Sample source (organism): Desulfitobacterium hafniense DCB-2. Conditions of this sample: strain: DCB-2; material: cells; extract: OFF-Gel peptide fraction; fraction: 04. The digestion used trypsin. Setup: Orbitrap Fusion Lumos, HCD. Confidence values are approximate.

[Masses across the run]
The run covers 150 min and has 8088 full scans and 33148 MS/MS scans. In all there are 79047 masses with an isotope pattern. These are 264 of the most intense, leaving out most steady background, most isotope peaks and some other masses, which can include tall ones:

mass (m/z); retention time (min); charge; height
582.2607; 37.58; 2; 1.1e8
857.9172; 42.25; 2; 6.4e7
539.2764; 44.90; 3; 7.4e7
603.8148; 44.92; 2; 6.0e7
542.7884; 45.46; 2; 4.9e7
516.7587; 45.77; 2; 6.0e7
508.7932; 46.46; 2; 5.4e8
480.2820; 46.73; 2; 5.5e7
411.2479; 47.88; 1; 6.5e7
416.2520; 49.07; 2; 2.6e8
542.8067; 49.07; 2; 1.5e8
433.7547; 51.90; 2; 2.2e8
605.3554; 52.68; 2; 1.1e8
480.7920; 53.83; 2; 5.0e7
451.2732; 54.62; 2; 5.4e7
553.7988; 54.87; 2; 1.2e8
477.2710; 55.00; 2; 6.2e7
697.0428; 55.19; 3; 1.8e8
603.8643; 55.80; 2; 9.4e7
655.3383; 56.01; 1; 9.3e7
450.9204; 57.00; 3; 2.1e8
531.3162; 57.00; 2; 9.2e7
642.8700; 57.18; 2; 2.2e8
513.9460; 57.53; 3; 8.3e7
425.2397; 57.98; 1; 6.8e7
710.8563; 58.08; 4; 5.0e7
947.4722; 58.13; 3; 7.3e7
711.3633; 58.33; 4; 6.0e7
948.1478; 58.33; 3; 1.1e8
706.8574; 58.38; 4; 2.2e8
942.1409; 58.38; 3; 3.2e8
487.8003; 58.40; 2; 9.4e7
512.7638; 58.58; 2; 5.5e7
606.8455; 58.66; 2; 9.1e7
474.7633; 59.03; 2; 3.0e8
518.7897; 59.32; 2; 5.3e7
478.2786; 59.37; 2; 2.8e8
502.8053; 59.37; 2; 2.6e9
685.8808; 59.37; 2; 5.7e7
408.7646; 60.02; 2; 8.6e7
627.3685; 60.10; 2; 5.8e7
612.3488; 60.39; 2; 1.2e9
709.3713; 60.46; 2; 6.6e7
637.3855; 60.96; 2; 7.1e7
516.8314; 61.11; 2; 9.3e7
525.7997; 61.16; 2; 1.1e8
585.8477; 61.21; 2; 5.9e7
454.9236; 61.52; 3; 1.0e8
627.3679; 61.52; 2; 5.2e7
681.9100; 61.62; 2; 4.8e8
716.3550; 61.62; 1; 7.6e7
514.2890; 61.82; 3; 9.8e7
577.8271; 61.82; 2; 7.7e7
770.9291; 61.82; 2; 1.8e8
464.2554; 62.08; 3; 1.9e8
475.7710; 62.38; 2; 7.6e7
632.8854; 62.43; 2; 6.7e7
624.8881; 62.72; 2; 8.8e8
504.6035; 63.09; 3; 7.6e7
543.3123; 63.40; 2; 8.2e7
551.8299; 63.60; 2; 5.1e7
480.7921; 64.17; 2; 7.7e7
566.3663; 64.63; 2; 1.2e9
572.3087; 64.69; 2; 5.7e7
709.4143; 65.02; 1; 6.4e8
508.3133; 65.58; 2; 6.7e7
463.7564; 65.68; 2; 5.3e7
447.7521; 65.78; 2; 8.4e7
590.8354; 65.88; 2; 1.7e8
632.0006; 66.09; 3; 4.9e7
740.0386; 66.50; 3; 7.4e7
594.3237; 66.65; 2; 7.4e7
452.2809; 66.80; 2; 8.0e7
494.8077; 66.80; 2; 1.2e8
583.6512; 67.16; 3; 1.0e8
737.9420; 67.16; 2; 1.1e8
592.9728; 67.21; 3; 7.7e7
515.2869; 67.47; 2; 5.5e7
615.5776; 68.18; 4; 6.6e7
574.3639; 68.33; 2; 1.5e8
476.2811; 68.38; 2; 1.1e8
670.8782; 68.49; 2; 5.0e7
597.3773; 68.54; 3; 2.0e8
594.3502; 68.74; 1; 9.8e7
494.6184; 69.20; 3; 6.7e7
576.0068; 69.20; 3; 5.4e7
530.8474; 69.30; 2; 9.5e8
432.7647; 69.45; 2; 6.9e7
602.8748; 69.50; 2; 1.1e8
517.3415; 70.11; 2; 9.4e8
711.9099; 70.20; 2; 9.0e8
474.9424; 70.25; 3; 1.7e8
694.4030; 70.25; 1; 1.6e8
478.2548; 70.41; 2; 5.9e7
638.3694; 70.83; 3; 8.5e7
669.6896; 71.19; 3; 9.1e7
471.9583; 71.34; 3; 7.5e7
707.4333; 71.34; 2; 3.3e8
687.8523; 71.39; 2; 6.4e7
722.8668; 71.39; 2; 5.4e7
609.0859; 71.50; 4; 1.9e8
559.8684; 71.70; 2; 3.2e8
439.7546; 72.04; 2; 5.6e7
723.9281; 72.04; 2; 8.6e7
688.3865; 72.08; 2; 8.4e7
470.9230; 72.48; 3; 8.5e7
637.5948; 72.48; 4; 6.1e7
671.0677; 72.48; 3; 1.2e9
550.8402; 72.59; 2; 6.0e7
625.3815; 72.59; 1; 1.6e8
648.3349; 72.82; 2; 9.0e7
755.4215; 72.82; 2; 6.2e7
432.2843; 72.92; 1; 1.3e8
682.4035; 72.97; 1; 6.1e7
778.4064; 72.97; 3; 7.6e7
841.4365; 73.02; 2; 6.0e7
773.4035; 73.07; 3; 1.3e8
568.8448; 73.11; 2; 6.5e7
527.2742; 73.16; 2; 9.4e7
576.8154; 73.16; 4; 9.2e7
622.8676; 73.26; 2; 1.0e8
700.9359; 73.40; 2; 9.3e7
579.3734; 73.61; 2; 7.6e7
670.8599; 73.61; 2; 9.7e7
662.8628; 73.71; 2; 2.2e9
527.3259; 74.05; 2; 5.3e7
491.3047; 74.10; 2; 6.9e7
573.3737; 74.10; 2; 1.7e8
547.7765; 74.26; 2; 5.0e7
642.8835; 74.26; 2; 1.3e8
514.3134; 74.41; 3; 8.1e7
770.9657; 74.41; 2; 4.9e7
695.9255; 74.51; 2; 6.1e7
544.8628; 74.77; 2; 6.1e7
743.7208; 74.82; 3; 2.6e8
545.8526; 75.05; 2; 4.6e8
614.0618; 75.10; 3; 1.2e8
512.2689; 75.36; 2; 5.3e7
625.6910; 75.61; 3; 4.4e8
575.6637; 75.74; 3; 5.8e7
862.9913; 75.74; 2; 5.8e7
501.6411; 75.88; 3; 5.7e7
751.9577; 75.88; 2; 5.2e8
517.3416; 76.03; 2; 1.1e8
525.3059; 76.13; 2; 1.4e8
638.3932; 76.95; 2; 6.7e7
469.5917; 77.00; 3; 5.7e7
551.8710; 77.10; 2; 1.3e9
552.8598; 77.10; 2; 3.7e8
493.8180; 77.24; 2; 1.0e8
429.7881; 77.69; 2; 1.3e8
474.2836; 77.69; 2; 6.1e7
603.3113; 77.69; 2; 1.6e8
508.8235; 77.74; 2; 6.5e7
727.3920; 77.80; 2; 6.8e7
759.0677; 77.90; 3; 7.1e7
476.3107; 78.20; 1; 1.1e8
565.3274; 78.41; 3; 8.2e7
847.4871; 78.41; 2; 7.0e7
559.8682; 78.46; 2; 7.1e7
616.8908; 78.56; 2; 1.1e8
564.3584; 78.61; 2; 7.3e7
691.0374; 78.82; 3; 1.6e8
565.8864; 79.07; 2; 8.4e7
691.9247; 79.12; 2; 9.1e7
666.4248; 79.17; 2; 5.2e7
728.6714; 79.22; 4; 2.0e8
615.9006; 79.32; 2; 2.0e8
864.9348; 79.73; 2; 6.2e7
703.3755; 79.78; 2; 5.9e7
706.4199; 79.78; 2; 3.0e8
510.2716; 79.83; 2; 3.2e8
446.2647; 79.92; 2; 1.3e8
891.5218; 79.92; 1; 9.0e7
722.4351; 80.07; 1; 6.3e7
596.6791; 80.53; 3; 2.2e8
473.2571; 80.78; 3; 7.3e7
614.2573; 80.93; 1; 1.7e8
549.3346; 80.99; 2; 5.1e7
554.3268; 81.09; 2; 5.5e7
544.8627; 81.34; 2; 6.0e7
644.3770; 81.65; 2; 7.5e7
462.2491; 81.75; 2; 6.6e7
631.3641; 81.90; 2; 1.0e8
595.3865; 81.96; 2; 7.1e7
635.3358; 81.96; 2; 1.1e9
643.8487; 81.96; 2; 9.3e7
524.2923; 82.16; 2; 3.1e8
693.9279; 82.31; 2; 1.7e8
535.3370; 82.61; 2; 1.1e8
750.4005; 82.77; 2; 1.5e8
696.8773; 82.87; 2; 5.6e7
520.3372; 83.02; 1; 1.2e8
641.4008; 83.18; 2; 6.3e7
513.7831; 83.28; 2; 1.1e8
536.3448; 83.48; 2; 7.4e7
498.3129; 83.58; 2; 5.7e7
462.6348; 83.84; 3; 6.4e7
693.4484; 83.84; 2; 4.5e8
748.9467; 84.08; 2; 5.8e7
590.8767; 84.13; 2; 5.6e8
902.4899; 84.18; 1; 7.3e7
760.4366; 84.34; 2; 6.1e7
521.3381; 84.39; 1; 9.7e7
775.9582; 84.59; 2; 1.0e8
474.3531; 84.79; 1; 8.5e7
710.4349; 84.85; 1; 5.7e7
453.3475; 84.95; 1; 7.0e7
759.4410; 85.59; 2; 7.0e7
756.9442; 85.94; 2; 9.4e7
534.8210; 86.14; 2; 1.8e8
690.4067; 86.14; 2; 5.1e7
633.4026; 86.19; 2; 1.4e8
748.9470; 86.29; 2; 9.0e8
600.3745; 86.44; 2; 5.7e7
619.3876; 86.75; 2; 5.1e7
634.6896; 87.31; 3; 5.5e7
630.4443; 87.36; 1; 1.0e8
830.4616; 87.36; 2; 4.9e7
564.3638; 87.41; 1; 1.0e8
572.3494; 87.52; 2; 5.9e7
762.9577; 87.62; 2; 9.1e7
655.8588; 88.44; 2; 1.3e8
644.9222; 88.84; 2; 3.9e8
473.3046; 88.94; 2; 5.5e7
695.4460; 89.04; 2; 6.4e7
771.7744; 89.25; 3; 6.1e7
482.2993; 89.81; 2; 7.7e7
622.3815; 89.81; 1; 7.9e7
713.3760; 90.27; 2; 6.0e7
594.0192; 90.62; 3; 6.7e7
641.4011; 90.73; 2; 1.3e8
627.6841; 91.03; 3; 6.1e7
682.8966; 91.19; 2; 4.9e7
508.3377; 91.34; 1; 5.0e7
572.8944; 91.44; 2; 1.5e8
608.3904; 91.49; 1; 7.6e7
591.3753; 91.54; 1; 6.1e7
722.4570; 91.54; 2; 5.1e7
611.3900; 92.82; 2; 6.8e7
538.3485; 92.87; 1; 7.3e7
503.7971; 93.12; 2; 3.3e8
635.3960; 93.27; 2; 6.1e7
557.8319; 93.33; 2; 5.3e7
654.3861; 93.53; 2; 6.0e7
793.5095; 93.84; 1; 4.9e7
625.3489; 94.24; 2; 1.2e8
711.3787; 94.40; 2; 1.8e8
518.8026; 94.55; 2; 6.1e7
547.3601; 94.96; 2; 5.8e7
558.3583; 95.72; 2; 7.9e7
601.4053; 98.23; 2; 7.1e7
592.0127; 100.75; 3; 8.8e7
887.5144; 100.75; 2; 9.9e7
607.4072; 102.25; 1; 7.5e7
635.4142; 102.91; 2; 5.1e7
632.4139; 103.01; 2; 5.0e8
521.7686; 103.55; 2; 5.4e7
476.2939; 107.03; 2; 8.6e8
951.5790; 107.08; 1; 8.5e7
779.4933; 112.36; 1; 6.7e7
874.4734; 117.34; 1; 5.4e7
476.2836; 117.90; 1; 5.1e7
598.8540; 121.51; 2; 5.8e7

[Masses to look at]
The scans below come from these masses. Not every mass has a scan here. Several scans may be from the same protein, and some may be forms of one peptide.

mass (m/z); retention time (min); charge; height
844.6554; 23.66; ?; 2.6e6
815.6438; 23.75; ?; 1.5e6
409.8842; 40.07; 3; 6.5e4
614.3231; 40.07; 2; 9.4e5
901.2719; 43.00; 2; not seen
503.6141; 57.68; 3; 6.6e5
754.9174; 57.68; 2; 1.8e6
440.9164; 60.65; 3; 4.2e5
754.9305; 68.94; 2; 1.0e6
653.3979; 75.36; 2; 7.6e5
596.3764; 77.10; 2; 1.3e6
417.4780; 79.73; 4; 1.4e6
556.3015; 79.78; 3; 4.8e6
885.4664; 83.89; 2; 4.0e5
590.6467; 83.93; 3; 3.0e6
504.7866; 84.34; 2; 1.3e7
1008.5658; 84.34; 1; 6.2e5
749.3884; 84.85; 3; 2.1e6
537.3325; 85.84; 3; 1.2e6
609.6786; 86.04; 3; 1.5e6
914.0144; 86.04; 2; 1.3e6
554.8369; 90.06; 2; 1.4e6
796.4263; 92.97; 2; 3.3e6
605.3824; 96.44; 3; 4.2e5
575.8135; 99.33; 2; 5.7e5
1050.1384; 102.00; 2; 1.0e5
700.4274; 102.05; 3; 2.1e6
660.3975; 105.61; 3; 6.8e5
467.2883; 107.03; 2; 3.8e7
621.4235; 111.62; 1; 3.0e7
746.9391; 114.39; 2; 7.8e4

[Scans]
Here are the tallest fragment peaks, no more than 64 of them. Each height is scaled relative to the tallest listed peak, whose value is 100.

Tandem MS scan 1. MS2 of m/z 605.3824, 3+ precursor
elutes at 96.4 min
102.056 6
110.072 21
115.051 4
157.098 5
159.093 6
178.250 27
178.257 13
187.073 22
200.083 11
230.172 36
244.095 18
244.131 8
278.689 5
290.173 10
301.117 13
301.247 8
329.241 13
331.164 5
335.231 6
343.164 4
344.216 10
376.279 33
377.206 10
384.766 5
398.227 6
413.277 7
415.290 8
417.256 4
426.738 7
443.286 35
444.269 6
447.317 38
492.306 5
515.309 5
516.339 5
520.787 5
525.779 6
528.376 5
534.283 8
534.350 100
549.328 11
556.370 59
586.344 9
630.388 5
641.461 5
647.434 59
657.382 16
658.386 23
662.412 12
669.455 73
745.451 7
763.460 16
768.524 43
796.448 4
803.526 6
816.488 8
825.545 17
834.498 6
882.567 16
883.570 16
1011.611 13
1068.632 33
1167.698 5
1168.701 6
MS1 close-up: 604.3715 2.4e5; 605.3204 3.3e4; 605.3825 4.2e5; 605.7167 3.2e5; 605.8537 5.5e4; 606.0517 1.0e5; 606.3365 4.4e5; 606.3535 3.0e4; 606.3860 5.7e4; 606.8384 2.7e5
Top candidate: (+229.16)-NVIIVGGEGVISAK(+229.16) (confidence 99%)
Protein: Putative cell wall binding repeat 2-containing protein (Dhaf_4482, B8FWI5)
Explained peaks:
ion	m/z
y1	376.279
y2	447.317
y3	534.350
y4	647.434
y6	803.526
b1	344.216
b2	443.286
b3	556.370
b4	669.455
b5	768.524
b6	825.545
b7	882.567
b8	1011.611
b9	1068.632
b10	1167.698
y3-H2O	516.339
a2	415.290
a3	528.376
a4	641.461
int GG	115.051
int VG	157.098
int GE	187.073
int GGE	244.095
int GGEG	301.117
int VGGE	343.164
imm(E)	102.056
whole tag	230.172
b7 13C	883.570
b10 13C	1168.701

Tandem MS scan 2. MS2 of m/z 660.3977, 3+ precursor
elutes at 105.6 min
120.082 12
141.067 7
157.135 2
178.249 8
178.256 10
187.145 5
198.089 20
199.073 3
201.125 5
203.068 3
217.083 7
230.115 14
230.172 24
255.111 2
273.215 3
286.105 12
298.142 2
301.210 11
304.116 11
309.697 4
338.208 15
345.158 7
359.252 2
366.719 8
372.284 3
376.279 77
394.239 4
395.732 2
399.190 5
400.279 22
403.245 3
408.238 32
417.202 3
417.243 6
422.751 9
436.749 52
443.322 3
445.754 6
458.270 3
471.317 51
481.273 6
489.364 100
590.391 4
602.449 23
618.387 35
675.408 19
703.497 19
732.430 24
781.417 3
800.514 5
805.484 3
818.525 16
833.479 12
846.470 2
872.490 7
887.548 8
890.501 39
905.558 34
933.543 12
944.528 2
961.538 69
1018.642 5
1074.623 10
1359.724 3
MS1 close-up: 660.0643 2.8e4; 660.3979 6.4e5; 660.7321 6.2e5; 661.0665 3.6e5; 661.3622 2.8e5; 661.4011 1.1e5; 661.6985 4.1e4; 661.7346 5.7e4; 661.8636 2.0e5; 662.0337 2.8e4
Top candidate: (+229.16)-AVAFGGTGAISDTLLK(+229.16) (confidence 99%)
Protein: Putative cell wall binding repeat 2-containing protein (Dhaf_4482, B8FWI5)
Explained peaks:
ion	m/z
y1	376.279
y2	489.364
y3	602.449
y4	703.497
y5	818.525
y6	905.558
y7	1018.642
b1	301.210
b2	400.279
b3	471.317
b4	618.387
b5	675.408
b6	732.430
b7	833.479
b8	890.501
b9	961.538
b10	1074.623
y1-NH3	359.252
y5-H2O	800.514
y6-H2O	887.548
b8-H2O	872.490
b13-H2O	1359.724
a1	273.215
a2	372.284
a3	443.322
a4	590.391
a7	805.484
a9	933.543
int DT-H2O	199.073
int IS	201.125
int SD	203.068
int DT	217.083
int TGA	230.115
int SDT-H2O	286.105
int SDT	304.116
int ISDT	417.202
imm(F)	120.082
whole tag	230.172

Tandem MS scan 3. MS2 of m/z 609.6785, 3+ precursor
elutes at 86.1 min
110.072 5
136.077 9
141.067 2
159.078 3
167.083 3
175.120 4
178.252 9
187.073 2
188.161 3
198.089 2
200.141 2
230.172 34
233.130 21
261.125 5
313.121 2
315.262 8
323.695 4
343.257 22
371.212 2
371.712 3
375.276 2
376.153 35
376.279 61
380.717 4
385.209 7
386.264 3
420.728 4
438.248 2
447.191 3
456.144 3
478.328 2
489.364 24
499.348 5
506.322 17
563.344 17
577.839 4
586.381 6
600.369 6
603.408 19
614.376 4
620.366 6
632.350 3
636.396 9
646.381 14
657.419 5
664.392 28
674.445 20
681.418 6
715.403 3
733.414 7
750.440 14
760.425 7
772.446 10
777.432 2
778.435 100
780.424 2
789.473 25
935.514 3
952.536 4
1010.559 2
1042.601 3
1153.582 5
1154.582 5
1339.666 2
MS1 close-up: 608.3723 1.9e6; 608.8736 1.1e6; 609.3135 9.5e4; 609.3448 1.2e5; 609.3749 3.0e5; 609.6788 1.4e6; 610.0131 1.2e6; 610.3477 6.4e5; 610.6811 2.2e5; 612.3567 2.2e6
Top candidate: (+229.16)-LYGTNPYDANIK(+229.16) (confidence 99%)
Protein: Putative cell wall binding repeat 2-containing protein (Dhaf_4482, B8FWI5)
Explained peaks:
ion	m/z
y1	376.279
y2	489.364
y3	603.408
y4	674.445
y5	789.473
y6	952.536
b1	343.257
b2	506.322
b3	563.344
b4	664.392
b5	778.435
b8	1153.582
y3-NH3	586.381
y4-NH3	657.419
y5-NH3	772.446
y6-NH3	935.514
b4-H2O	646.381
b5-H2O	760.425
a1	315.262
a2	478.328
a4	636.396
a5	750.440
int GT-H2O	141.067
int GT	159.078
int DA	187.073
int PY-CO	233.130
int PY	261.125
int PYD	376.153
int PYDA	447.191
imm(Y)	136.077
whole tag	230.172
b8 13C	1154.582

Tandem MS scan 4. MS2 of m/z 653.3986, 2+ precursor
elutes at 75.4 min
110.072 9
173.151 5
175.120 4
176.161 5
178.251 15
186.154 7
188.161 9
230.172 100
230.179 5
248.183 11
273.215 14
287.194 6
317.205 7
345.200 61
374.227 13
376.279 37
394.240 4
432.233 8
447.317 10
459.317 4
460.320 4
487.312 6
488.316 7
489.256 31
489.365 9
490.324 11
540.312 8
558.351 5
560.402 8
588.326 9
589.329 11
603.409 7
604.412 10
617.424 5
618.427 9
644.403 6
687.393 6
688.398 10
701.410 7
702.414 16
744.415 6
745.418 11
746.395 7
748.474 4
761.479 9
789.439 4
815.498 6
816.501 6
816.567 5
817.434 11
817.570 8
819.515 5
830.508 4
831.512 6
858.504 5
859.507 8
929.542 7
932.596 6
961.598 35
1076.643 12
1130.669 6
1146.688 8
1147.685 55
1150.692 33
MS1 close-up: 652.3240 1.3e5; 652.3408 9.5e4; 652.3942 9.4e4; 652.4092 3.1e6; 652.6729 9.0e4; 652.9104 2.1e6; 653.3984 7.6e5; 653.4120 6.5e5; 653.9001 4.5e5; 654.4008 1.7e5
Top candidate: (+229.16)-N(+0.98)SISNALK(+229.16) (confidence 99%)
Protein: Putative cell wall binding repeat 2-containing protein (Dhaf_4482, B8FWI5)
Explained peaks:
ion	m/z
y1	376.279
y2	489.365
y3	560.402
y5	761.479
y7	961.598
b1	345.200
b2	432.233
b5	746.395
b6	817.434
a1	317.205
a6	789.439
whole tag	230.172

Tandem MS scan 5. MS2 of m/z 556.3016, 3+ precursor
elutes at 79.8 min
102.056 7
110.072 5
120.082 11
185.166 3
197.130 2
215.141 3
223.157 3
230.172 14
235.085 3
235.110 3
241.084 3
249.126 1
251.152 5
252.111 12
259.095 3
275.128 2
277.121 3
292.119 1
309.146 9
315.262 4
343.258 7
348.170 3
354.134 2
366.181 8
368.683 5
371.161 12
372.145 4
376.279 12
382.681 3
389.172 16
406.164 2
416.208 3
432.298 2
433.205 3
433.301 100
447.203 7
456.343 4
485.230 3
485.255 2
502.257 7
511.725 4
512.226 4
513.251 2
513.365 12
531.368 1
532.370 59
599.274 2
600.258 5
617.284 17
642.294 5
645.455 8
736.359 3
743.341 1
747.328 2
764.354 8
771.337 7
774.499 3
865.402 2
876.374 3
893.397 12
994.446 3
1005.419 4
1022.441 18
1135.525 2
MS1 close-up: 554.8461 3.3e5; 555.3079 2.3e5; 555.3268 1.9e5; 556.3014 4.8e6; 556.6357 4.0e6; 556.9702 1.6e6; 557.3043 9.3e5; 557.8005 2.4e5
Top candidate: NHHLDFEEIVGK(+229.16) (confidence 99%)
Protein: Abortive phage infection protein C-terminal domain-containing protein (Dhaf_2826, B8FXD1)
Explained peaks:
ion	m/z
y1	376.279
y2	433.301
y3	532.370
y4	645.455
y5	774.499
b2	252.111
b3	389.172
b4	502.257
b5	617.284
b5^2	309.146
b6	764.354
b6^2	382.681
b7	893.397
b7^2	447.203
b8	1022.441
b8^2	511.725
b9	1135.525
b2-NH3	235.085
b3-H2O	371.161
b3-NH3	372.145
b4-NH3	485.230
b5-H2O	599.274
b5-NH3	600.258
b6-NH3	747.328
b7-NH3	876.374
b8-NH3	1005.419
a6	736.359
a7	865.402
a8	994.446
int HL-CO	223.157
int EE-H2O	241.084
int FE-CO	249.126
int HL	251.152
int EE	259.095
int HH	275.128
int FE	277.121
int HLD	366.181
int FEE	406.164
int HLDF	513.251
imm(E)	102.056
imm(H)	110.072
imm(F)	120.082
whole tag	230.172
b8^2 13C	512.226

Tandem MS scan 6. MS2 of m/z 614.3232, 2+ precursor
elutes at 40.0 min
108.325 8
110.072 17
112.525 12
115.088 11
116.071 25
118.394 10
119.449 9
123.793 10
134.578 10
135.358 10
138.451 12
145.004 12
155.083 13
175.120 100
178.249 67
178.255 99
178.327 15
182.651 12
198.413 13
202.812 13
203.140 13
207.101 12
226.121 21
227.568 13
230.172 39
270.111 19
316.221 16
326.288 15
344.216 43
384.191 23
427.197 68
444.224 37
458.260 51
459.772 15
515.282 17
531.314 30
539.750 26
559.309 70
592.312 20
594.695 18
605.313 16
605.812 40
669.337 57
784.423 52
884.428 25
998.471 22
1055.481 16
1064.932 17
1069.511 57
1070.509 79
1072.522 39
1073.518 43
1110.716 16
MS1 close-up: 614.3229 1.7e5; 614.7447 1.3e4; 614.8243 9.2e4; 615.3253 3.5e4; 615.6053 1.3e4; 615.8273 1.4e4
Top candidate: (+229.16)-NNTPQPGDR (confidence 95%)
Protein: Selenide, water dikinase (selD, B8FWU2)
Explained peaks:
ion	m/z
y1	175.120
y4	444.224
y6	669.337
y8	884.428
b1	344.216
b2	458.260
b3	559.309
b5	784.423
y4-NH3	427.197
a1	316.221
a3	531.314
prec-H2O^2	605.313
prec-NH3^2	605.812
int PGD	270.111
whole tag	230.172

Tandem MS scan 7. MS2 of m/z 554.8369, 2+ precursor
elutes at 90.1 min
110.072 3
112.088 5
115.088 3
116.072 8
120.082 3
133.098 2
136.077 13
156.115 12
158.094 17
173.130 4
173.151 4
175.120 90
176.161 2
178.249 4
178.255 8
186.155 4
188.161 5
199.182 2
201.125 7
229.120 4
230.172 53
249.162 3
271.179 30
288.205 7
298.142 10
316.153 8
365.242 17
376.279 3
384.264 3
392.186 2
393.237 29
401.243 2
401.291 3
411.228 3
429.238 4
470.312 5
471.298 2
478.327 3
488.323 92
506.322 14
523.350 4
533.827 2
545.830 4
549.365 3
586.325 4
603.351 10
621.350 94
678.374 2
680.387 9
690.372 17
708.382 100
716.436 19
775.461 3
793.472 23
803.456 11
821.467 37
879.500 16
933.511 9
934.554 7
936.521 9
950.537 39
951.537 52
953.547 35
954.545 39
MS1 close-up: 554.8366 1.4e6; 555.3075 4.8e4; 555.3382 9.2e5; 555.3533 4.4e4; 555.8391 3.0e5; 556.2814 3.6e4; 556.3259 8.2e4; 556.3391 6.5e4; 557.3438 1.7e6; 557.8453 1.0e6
Top candidate: (+229.16)-YIDSILR (confidence 99%)
Protein: Primosome, DnaD subunit (Dhaf_2786, B8FX91)
Explained peaks:
ion	m/z
y1	175.120
y2	288.205
y3	401.291
y4	488.323
y5	603.351
y6	716.436
b1	393.237
b2	506.322
b3	621.350
b4	708.382
b5	821.467
b6	934.554
y1-NH3	158.094
y2-NH3	271.179
y3-NH3	384.264
y4-H2O	470.312
y4-NH3	471.298
y5-NH3	586.325
b4-H2O	690.372
b5-H2O	803.456
a1	365.242
a2	478.327
a4	680.387
a5	793.472
prec-H2O^2	545.830
int SI-CO	173.130
int SI	201.125
int ID	229.120
int IDS-H2O	298.142
int IDS	316.153
int IDSI	429.238
imm(R-NH3)	112.088
imm(Y)	136.077
whole tag	230.172

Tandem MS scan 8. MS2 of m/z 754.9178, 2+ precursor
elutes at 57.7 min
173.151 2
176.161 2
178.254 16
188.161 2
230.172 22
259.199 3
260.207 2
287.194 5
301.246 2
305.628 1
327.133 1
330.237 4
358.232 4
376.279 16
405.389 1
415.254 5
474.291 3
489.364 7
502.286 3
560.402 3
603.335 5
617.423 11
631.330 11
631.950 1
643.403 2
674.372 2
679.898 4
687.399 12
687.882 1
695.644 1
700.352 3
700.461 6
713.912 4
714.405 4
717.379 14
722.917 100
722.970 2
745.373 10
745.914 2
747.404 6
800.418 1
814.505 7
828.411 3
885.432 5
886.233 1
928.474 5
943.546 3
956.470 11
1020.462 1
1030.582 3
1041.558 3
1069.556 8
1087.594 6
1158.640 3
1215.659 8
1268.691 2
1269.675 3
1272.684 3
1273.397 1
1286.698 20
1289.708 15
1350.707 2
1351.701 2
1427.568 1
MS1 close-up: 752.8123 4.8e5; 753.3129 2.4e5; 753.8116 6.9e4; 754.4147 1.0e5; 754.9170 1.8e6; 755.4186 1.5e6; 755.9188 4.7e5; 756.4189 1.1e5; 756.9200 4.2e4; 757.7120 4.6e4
Top candidate: (+229.16)-GAGSENM(+15.99)GALK(+229.16) (confidence 99%)
Protein: Hydro-lyase, Fe-S type, tartrate/fumarate subfamily, alpha subunit (Dhaf_4397, B8FVK0)
Explained peaks:
ion	m/z
y1	376.279
y2	489.364
y3	560.402
y4	617.423
b1	287.194
b2	358.232
b3	415.254
b4	502.286
b5	631.330
b6	745.373
b9	1020.462
y5-CH4SO	700.461
y6-CH4SO	814.505
y7-CH4SO	943.546
y8-CH4SO	1030.582
y10-CH4SO	1158.640
b7-CH4SO	828.411
b8-CH4SO	885.432
b9-CH4SO	956.470
b10-CH4SO	1069.556
a1	259.199
a2	330.237
a4	474.291
a5	603.335
a6	717.379
prec-CH4SO^2	722.917
prec-H2O^2	745.914
whole tag	230.172

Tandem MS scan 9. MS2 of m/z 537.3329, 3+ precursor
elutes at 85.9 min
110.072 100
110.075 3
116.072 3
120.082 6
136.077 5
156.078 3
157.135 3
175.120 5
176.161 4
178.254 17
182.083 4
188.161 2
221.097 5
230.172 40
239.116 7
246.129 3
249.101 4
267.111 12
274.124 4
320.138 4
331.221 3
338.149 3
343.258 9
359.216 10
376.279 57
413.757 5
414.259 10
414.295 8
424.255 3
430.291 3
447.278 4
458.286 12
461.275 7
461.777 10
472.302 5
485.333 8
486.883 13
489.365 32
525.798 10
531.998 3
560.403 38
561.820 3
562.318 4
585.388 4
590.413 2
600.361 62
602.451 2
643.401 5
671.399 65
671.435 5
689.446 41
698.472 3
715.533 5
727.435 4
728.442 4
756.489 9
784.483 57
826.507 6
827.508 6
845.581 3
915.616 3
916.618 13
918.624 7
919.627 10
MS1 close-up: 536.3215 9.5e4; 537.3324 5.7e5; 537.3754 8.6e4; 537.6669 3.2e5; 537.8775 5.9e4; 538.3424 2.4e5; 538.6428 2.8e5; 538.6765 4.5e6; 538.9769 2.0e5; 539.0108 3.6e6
Top candidate: (+229.16)-LAADALHEAIK(+229.16) (confidence 99%)
Protein: FeS cluster assembly scaffold protein NifU (Dhaf_3580, B8FQR0)
Explained peaks:
ion	m/z
y1	376.279
y2	489.365
y3	560.403
y4	689.446
y5	826.507
y5^2	413.757
b1	343.258
b2	414.295
b3	485.333
b4	600.361
b5	671.399
b6	784.483
b7^2	461.275
b8^2	525.798
y4-H2O	671.435
a5	643.401
a6	756.489
int HE-CO	239.116
int HE-H2O	249.101
int HE	267.111
int HEA-H2O	320.138
int HEA	338.149
imm(H)	110.072
whole tag	230.172
y5 13C	827.508

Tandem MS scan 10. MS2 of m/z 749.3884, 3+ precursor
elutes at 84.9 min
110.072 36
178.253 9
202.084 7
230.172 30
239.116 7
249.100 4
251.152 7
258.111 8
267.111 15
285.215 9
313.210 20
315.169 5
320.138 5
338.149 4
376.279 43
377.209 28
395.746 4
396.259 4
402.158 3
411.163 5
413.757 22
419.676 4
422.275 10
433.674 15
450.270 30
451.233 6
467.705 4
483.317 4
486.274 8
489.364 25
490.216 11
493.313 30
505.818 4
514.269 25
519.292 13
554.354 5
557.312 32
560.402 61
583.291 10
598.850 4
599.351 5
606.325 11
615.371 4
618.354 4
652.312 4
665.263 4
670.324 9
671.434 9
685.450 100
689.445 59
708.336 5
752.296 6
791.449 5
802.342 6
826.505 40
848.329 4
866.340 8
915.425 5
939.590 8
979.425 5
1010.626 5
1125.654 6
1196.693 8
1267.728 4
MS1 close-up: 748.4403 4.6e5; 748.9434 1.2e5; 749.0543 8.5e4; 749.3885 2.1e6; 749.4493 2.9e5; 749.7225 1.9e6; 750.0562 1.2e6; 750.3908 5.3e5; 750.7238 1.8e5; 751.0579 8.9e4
Relative to scan 9, this peptide measures about 636.17 Da heavier. Shared peaks include that scan's y1, y2, y3, y4, y5 and y5^2. Moved by the same mass: that scan's b1 to 979.425 (b6 here).
Top candidate: (+229.16)-M(+15.99)HC(+47.98)SNLAADALHEAIK(+229.16) (confidence 90%)
Protein: FeS cluster assembly scaffold protein NifU (Dhaf_3580, B8FQR0)
Explained peaks:
ion	m/z
y1	376.279
y2	489.364
y3	560.402
y4	689.445
y5	826.505
y5^2	413.757
y6	939.590
y7	1010.626
y7^2	505.818
y8	1125.654
y9	1196.693
y9^2	598.850
y10	1267.728
y13^2	791.449
b1	377.209
b2	514.269
b3	665.263
b4	752.296
b5	866.340
b5^2	433.674
b6	979.425
b6^2	490.216
y4-H2O	671.434
b2-CH4SO	450.270
b5-CH4SO	802.342
b5-H2O	848.329
b6-CH4SO	915.425
a2	486.274
int SN	202.084
int HE-CO	239.116
int HE-H2O	249.100
int LH	251.152
int AAD	258.111
int HE	267.111
int SNL	315.169
int HEA-H2O	320.138
int HEA	338.149
int ALHE	451.233
imm(H)	110.072
whole tag	230.172
y9^2 13C	599.351

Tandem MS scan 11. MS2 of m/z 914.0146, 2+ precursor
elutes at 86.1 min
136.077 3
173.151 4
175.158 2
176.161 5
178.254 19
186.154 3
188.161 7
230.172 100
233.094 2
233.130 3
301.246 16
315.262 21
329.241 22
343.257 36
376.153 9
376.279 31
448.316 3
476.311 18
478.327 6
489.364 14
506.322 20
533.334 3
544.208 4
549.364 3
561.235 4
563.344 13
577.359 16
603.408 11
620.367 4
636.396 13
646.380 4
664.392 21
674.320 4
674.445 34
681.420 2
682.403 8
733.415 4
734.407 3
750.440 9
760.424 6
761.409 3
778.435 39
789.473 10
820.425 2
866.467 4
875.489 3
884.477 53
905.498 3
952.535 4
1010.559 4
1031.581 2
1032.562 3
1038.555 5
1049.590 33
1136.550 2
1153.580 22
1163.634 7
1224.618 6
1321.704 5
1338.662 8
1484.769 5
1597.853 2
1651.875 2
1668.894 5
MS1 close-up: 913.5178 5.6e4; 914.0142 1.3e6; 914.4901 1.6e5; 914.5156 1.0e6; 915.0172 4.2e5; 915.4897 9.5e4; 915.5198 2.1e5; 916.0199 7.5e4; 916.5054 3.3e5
Same neutral mass as scan 3, at another charge and at about the same time. The peaks in common include that scan's b5, b8, y1, y2, y3, y4, y5 and y6.
Top candidate: (+229.16)-LYGTNPYDANIK(+229.16) (confidence 99%)
Protein: Putative cell wall binding repeat 2-containing protein (Dhaf_4482, B8FWI5)
Explained peaks:
ion	m/z
y1	376.279
y2	489.364
y3	603.408
y4	674.445
y5	789.473
y6	952.535
y7	1049.590
y8	1163.634
y10	1321.704
y11	1484.769
b1	343.257
b2	506.322
b3	563.344
b4	664.392
b5	778.435
b6	875.489
b7	1038.555
b8	1153.580
b9	1224.618
b10	1338.662
y7-H2O	1031.581
y7-NH3	1032.562
b4-H2O	646.380
b5-H2O	760.424
b5-NH3	761.409
b8-NH3	1136.550
a1	315.262
a2	478.327
a4	636.396
a5	750.440
a7	1010.559
prec-NH3^2	905.498
int PYD	376.153
int PYDAN	561.235
int PYDANI	674.320
imm(Y)	136.077
whole tag	230.172

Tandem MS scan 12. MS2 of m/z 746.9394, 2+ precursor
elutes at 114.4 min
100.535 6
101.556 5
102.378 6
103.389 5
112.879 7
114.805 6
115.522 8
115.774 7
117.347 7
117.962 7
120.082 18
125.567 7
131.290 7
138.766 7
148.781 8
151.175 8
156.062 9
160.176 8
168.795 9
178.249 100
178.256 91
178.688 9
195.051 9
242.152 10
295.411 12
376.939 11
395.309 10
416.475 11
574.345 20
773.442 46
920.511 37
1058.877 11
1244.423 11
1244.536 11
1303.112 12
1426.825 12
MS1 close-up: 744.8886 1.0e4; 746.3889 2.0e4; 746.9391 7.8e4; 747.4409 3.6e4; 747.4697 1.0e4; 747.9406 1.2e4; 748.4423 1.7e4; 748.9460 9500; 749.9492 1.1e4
Top candidate: none found

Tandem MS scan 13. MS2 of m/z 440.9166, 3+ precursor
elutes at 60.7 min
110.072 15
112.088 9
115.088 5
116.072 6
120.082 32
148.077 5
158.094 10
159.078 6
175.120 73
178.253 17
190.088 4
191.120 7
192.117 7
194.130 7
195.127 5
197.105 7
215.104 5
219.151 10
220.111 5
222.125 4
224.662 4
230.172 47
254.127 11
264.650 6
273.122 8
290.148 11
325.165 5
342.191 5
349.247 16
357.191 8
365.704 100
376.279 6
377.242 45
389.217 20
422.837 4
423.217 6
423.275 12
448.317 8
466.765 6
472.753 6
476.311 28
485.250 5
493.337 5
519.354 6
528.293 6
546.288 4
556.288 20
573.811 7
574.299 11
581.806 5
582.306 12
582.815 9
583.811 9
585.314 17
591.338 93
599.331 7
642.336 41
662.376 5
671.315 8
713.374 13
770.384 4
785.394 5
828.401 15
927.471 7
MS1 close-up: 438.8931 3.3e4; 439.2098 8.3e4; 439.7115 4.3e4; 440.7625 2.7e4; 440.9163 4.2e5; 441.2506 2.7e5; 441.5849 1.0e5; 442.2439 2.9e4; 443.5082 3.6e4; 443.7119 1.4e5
Top candidate: (+229.16)-FVDAGGRVDR (confidence 99%)
Protein: Large ribosomal subunit protein bL31 (rpmE, B8FZ78)
Explained peaks:
ion	m/z
y1	175.120
y2	290.148
y3	389.217
y7^2	365.704
y8^2	423.217
y9^2	472.753
b1	377.242
b2	476.311
b3	591.338
b4	662.376
b7^2	466.765
b9^2	573.811
y1-NH3	158.094
y2-NH3	273.122
y4-NH3	528.293
y4-NH3^2	264.650
y5-NH3	585.314
y6-NH3	642.336
y7-NH3	713.374
y7-NH3^2	357.191
y8-NH3	828.401
y9-NH3	927.471
a1	349.247
a2	448.317
int VD	215.104
int AGGR	342.191
imm(R-NH3)	112.088
imm(F)	120.082
whole tag	230.172

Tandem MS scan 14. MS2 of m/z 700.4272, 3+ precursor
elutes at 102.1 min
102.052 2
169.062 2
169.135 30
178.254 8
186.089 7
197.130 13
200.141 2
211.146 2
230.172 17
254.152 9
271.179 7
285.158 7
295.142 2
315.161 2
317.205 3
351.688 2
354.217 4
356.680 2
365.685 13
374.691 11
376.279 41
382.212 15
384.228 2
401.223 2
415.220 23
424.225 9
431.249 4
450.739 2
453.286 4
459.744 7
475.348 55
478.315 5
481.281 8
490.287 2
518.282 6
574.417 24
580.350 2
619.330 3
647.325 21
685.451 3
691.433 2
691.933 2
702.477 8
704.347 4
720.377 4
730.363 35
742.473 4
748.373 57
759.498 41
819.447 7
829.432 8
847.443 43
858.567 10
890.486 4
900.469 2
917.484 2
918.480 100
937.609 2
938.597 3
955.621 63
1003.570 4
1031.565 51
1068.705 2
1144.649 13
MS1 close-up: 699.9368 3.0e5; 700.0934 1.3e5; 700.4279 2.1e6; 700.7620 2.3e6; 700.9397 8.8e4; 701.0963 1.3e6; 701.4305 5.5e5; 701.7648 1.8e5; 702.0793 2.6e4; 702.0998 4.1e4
Top candidate: (+229.16)-SNSETVALLPVGQVVK(+229.16) (confidence 99%)
Protein: Abortive phage infection protein C-terminal domain-containing protein (Dhaf_2826, B8FXD1)
Explained peaks:
ion	m/z
y1	376.279
y2	475.348
y3	574.417
y4	702.477
y5	759.498
y6	858.567
y7	955.621
y7^2	478.315
y8	1068.705
b1	317.205
b2	431.249
b3	518.282
b4	647.325
b5	748.373
b6	847.443
b7	918.480
b8	1031.565
b9	1144.649
y4-NH3	685.451
y5-NH3	742.473
y7-NH3	938.597
b5-H2O	730.363
b6-H2O	829.432
b7-H2O	900.469
a3	490.287
a4	619.330
a5	720.377
a6	819.447
a7	890.486
a8	1003.570
int PV-CO	169.135
int GQ	186.089
int PV	197.130
int LP	211.146
int PVG	254.152
int VGQ	285.158
int PVGQ	382.212
int VGQV	384.228
int PVGQV	481.281
int PVGQVV	580.350
whole tag	230.172

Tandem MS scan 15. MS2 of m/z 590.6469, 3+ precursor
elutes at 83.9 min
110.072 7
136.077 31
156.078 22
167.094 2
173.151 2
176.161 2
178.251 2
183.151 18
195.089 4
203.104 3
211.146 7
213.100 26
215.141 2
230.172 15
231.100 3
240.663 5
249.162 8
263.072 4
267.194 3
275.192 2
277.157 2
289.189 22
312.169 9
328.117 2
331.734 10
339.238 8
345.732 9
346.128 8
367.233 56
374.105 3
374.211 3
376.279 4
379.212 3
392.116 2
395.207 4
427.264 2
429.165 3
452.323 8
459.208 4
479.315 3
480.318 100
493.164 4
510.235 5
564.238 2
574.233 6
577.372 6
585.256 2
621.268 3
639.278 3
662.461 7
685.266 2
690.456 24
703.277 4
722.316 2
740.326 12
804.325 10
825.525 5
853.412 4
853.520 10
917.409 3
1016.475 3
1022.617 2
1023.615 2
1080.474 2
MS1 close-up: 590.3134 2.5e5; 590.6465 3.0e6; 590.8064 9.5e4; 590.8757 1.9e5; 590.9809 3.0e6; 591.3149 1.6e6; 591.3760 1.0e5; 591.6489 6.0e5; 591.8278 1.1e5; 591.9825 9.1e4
Top candidate: (+229.16)-HIPIYITEDM(+15.99)VGH (confidence 99%)
Protein: Small ribosomal subunit protein uS19 (rpsS, B8G1X0)
Explained peaks:
ion	m/z
y1	156.078
y2	213.100
y3	312.169
y4	459.208
y5	574.233
y6	703.277
y7	804.325
y8	917.409
y9	1080.474
b1	367.233
b2	480.318
b2^2	240.663
b3	577.372
b3^2	289.189
b4	690.456
b4^2	345.732
b5	853.520
b5^2	427.264
y2-H2O	195.089
y4-CH4SO	395.207
y5-CH4SO	510.235
y6-CH4SO	639.278
y6-H2O	685.266
y7-CH4SO	740.326
y8-CH4SO	853.412
y9-CH4SO	1016.475
a1	339.238
a2	452.323
a4	662.461
a5	825.525
int IP-CO	183.151
int TE-CO	203.104
int IP	211.146
int IT	215.141
int TE	231.100
int IY-CO	249.162
int DM(+15.99)	263.072
int IY	277.157
int TED-H2O	328.117
int TED	346.128
int EDM(+15.99)-H2O	374.105
int PIY	374.211
int EDM(+15.99)	392.116
int TEDM(+15.99)	493.164
imm(H)	110.072
imm(Y)	136.077
whole tag	230.172

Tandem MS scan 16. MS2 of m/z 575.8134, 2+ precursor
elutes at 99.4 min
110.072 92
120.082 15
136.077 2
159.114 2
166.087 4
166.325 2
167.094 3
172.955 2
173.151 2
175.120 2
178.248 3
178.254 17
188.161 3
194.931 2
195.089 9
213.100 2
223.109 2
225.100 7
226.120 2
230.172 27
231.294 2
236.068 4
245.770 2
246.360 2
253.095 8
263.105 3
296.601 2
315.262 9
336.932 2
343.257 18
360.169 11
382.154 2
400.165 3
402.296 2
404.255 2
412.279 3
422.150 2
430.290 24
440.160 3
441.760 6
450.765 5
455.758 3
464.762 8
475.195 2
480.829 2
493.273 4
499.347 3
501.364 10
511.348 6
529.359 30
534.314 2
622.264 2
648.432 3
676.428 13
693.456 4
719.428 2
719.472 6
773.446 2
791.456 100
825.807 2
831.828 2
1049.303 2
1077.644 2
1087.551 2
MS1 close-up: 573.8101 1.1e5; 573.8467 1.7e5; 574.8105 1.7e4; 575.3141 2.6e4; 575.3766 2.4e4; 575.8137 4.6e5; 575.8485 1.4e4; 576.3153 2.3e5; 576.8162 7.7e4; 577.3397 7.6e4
Top candidate: (+229.16)-ISVFDHGF (confidence 99%)
Protein: Branched-chain-amino-acid aminotransferase (ilvE, B8FU94)
Explained peaks:
ion	m/z
y1	166.087
y2	223.109
y3	360.169
y4	475.195
y5	622.264
b1	343.257
b2	430.290
b3	529.359
b4	676.428
b5	791.456
b6^2	464.762
b7^2	493.273
b2-H2O	412.279
b3-H2O	511.348
b5-H2O	773.446
b6-H2O^2	455.758
a1	315.262
a2	402.296
a3	501.364
a4	648.432
int HG-CO	167.094
int HG	195.089
int DH-CO	225.100
int DH	253.095
int FD	263.105
int FDH	400.165
imm(H)	110.072
imm(F)	120.082
whole tag	230.172

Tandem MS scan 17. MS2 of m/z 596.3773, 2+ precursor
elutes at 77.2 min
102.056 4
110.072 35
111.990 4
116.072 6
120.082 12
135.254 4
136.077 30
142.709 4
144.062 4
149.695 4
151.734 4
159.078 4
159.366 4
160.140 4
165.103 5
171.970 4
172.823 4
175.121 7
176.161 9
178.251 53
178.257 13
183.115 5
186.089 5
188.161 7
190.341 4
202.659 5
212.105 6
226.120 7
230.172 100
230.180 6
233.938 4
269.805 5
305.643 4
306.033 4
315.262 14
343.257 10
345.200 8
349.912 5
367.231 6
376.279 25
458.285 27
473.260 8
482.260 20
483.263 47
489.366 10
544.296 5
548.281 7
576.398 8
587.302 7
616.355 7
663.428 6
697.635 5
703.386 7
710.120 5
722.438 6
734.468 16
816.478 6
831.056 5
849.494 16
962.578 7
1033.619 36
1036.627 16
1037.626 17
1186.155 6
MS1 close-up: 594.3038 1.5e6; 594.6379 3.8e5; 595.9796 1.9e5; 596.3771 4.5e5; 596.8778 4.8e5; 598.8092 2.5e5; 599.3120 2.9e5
Top candidate: (+229.16)-IDASSLK(+229.16) (confidence 99%)
Protein: Abortive phage infection protein C-terminal domain-containing protein (Dhaf_2826, B8FXD1)
Explained peaks:
ion	m/z
y1	376.279
y2	489.366
y3	576.398
y4	663.428
y5	734.468
y6	849.494
b1	343.257
b2	458.285
b4	616.355
b5	703.386
b6	816.478
a1	315.262
whole tag	230.172

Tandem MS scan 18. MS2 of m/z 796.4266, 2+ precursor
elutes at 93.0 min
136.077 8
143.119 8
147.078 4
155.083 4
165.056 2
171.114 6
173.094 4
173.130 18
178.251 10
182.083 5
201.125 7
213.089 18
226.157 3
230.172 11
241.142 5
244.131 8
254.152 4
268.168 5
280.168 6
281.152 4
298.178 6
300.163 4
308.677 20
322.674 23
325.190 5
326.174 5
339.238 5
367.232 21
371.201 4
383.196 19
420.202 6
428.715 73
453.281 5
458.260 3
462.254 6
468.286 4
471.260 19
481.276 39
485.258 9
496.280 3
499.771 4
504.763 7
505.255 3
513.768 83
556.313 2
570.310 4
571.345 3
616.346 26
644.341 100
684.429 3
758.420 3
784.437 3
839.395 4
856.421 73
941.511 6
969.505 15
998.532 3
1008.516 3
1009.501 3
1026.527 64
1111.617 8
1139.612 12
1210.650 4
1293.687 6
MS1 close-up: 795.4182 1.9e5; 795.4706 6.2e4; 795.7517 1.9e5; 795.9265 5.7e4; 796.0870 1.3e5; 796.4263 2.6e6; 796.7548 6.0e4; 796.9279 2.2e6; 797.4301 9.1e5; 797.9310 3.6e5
Top candidate: (+229.16)-HNYPDIGLATVY (confidence 99%)
Protein: Ferric uptake regulator, Fur family (Dhaf_2982, B8FYT2)
Explained peaks:
ion	m/z
y1	182.083
y2	281.152
b1	367.232
b2	481.276
b3	644.341
b5	856.421
b6	969.505
b6^2	485.258
b7	1026.527
b7^2	513.768
b8	1139.612
b8^2	570.310
b9	1210.650
b5-NH3	839.395
b7-H2O	1008.516
b7-NH3	1009.501
b7-H2O^2	504.763
b7-NH3^2	505.255
b10-H2O	1293.687
a1	339.238
a2	453.281
a3	616.346
a6	941.511
a7	998.532
a8	1111.617
int IG-CO	143.119
int AT-H2O	155.083
int IG	171.114
int AT	173.094
int TV-CO	173.130
int TV	201.125
int PD	213.089
int PDI	326.174
int PDIG	383.196
int PDIGL	496.280
imm(Y)	136.077
whole tag	230.172

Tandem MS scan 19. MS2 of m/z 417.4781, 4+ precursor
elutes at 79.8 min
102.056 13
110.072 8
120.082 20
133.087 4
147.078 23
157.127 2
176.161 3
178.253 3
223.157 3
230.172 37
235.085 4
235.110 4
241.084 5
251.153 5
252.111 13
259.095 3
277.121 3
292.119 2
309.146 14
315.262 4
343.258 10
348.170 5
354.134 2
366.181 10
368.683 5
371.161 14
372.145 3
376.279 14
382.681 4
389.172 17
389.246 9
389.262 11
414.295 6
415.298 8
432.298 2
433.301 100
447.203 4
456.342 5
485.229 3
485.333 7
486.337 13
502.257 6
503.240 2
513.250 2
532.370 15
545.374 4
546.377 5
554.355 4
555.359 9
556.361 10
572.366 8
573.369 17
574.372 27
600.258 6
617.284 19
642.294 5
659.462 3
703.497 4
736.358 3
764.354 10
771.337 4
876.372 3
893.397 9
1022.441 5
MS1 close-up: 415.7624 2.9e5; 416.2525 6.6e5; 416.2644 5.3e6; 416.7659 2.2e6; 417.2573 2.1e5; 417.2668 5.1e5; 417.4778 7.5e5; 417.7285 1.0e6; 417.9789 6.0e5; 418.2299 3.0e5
The same neutral mass as scan 5, in a different charge state and at about the same time. Recurring here: scan 5's b6, b6^2, b7, b7^2, b8, y1, y2 and y3.
Top candidate: NHHLDFEEIVGK(+229.16) (confidence 99%)
Protein: Abortive phage infection protein C-terminal domain-containing protein (Dhaf_2826, B8FXD1)
Explained peaks:
ion	m/z
y1	376.279
y2	433.301
y3	532.370
b2	252.111
b3	389.172
b4	502.257
b5	617.284
b5^2	309.146
b6	764.354
b6^2	382.681
b7	893.397
b7^2	447.203
b8	1022.441
b2-NH3	235.085
b3-H2O	371.161
b3-NH3	372.145
b4-NH3	485.229
b5-NH3	600.258
b7-NH3	876.372
a6	736.358
int HL-CO	223.157
int EE-H2O	241.084
int HL	251.153
int EE	259.095
int FE	277.121
int HLD	366.181
int HHLD	503.240
int HLDF	513.250
imm(E)	102.056
imm(H)	110.072
imm(F)	120.082
whole tag	230.172

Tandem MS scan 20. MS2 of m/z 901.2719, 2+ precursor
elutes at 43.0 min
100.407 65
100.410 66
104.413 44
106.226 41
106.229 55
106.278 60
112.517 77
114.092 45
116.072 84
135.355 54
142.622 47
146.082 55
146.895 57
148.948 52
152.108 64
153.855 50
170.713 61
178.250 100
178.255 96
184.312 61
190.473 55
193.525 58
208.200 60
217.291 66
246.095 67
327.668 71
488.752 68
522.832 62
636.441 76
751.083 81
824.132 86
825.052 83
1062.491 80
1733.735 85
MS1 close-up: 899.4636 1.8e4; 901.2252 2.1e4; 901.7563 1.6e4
Top candidate: unidentified

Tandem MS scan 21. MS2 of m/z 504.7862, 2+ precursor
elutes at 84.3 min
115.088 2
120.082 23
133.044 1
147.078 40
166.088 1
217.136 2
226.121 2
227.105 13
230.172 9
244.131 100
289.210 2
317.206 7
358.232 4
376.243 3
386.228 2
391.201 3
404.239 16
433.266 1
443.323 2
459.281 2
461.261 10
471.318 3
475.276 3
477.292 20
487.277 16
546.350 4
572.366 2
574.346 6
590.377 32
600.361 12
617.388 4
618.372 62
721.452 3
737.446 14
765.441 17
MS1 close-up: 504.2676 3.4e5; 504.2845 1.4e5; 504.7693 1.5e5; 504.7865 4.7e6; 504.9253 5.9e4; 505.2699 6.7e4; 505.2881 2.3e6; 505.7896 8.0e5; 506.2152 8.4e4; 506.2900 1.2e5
Top candidate: (+229.16)-SSTIFPQ (confidence 98%)
Protein: Small ribosomal subunit protein uS19 (rpsS, B8G1X0)
Explained peaks:
ion	m/z
y1	147.078
y2	244.131
y3	391.201
b1	317.206
b2	404.239
b4	618.372
b5	765.441
y2-H2O	226.121
y2-NH3	227.105
b2-H2O	386.228
b3-H2O	487.277
b4-H2O	600.361
a1	289.210
a2	376.243
a3	477.292
a4	590.377
a5	737.446
imm(F)	120.082
whole tag	230.172

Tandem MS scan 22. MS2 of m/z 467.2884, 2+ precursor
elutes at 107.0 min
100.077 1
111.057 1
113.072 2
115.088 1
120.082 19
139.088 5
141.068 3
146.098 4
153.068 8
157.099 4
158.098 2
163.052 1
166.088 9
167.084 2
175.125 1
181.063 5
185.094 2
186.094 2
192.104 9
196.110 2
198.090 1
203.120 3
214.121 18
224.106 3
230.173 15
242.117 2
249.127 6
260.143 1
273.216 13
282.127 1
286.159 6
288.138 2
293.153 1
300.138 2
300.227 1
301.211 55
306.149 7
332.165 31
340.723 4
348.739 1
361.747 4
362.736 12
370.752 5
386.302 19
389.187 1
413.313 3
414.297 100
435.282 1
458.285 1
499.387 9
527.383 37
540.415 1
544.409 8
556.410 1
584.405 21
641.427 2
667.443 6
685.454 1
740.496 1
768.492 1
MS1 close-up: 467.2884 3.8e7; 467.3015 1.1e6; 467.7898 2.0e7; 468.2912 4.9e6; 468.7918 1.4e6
Top candidate: no confident match

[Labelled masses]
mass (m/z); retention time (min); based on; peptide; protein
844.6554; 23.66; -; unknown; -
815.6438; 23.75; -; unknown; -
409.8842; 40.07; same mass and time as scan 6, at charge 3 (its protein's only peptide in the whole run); (+229.16)-NNTPQPGDR; selD (rests on one peptide)
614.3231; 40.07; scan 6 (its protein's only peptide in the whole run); (+229.16)-NNTPQPGDR; selD (rests on one peptide)
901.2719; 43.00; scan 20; unknown; -
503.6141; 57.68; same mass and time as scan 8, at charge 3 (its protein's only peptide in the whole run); (+229.16)-GAGSENM(+15.99)GALK(+229.16); Hydro-lyase, Fe-S type, tartrate/fumarate subfamily, alpha subunit (B8FVK0) (rests on one peptide)
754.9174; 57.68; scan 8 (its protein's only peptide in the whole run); (+229.16)-GAGSENM(+15.99)GALK(+229.16); Hydro-lyase, Fe-S type, tartrate/fumarate subfamily, alpha subunit (B8FVK0) (rests on one peptide)
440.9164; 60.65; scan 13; (+229.16)-FVDAGGRVDR; rpmE
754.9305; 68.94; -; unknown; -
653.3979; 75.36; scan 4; (+229.16)-N(+0.98)SISNALK(+229.16); Putative cell wall binding repeat 2-containing protein (B8FWI5)
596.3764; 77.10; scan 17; (+229.16)-IDASSLK(+229.16); Abortive phage infection protein C-terminal domain-containing protein (B8FXD1)
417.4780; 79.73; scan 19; NHHLDFEEIVGK(+229.16); Abortive phage infection protein C-terminal domain-containing protein (B8FXD1)
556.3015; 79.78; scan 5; NHHLDFEEIVGK(+229.16); Abortive phage infection protein C-terminal domain-containing protein (B8FXD1)
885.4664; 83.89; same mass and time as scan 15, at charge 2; (+229.16)-HIPIYITEDM(+15.99)VGH; rpsS
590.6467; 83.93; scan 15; (+229.16)-HIPIYITEDM(+15.99)VGH; rpsS
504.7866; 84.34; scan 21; (+229.16)-SSTIFPQ; rpsS
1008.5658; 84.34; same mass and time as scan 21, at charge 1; (+229.16)-SSTIFPQ; rpsS
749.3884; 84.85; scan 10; (+229.16)-M(+15.99)HC(+47.98)SNLAADALHEAIK(+229.16); FeS cluster assembly scaffold protein NifU (B8FQR0)
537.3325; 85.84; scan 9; (+229.16)-LAADALHEAIK(+229.16); FeS cluster assembly scaffold protein NifU (B8FQR0)
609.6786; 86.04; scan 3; (+229.16)-LYGTNPYDANIK(+229.16); Putative cell wall binding repeat 2-containing protein (B8FWI5)
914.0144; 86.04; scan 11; (+229.16)-LYGTNPYDANIK(+229.16); Putative cell wall binding repeat 2-containing protein (B8FWI5)
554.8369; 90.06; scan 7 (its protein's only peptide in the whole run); (+229.16)-YIDSILR; Primosome, DnaD subunit (B8FX91) (rests on one peptide)
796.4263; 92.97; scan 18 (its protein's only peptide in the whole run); (+229.16)-HNYPDIGLATVY; Ferric uptake regulator, Fur family (B8FYT2) (rests on one peptide)
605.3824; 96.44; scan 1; (+229.16)-NVIIVGGEGVISAK(+229.16); Putative cell wall binding repeat 2-containing protein (B8FWI5)
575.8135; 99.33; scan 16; (+229.16)-ISVFDHGF; ilvE
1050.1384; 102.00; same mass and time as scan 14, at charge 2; (+229.16)-SNSETVALLPVGQVVK(+229.16); Abortive phage infection protein C-terminal domain-containing protein (B8FXD1)
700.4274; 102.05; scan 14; (+229.16)-SNSETVALLPVGQVVK(+229.16); Abortive phage infection protein C-terminal domain-containing protein (B8FXD1)
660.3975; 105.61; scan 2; (+229.16)-AVAFGGTGAISDTLLK(+229.16); Putative cell wall binding repeat 2-containing protein (B8FWI5)
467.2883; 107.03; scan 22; unknown; -
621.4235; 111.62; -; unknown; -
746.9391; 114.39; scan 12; unknown; -

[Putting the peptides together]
- Scans 1, 2, 3, 4 and 11: 4 peptides of Putative cell wall binding repeat 2-containing protein (Dhaf_4482, B8FWI5). These scans cover residues 204-217, 285-292, 325-336 and 400-415 of its 795 residues.
- Scans 5, 14, 17 and 19: 3 peptides of Abortive phage infection protein C-terminal domain-containing protein (Dhaf_2826, B8FXD1). These scans cover residues 202-208, 581-596 and 623-634 of its 659 residues.
- Scans 9 and 10: 2 peptides of FeS cluster assembly scaffold protein NifU (Dhaf_3580, B8FQR0). These scans cover residues 100-115 of its 124 residues.
- Scans 15 and 21: 2 peptides of Small ribosomal subunit protein uS19 (rpsS, B8G1X0). These scans cover residues 37-43 and 57-69 of its 93 residues.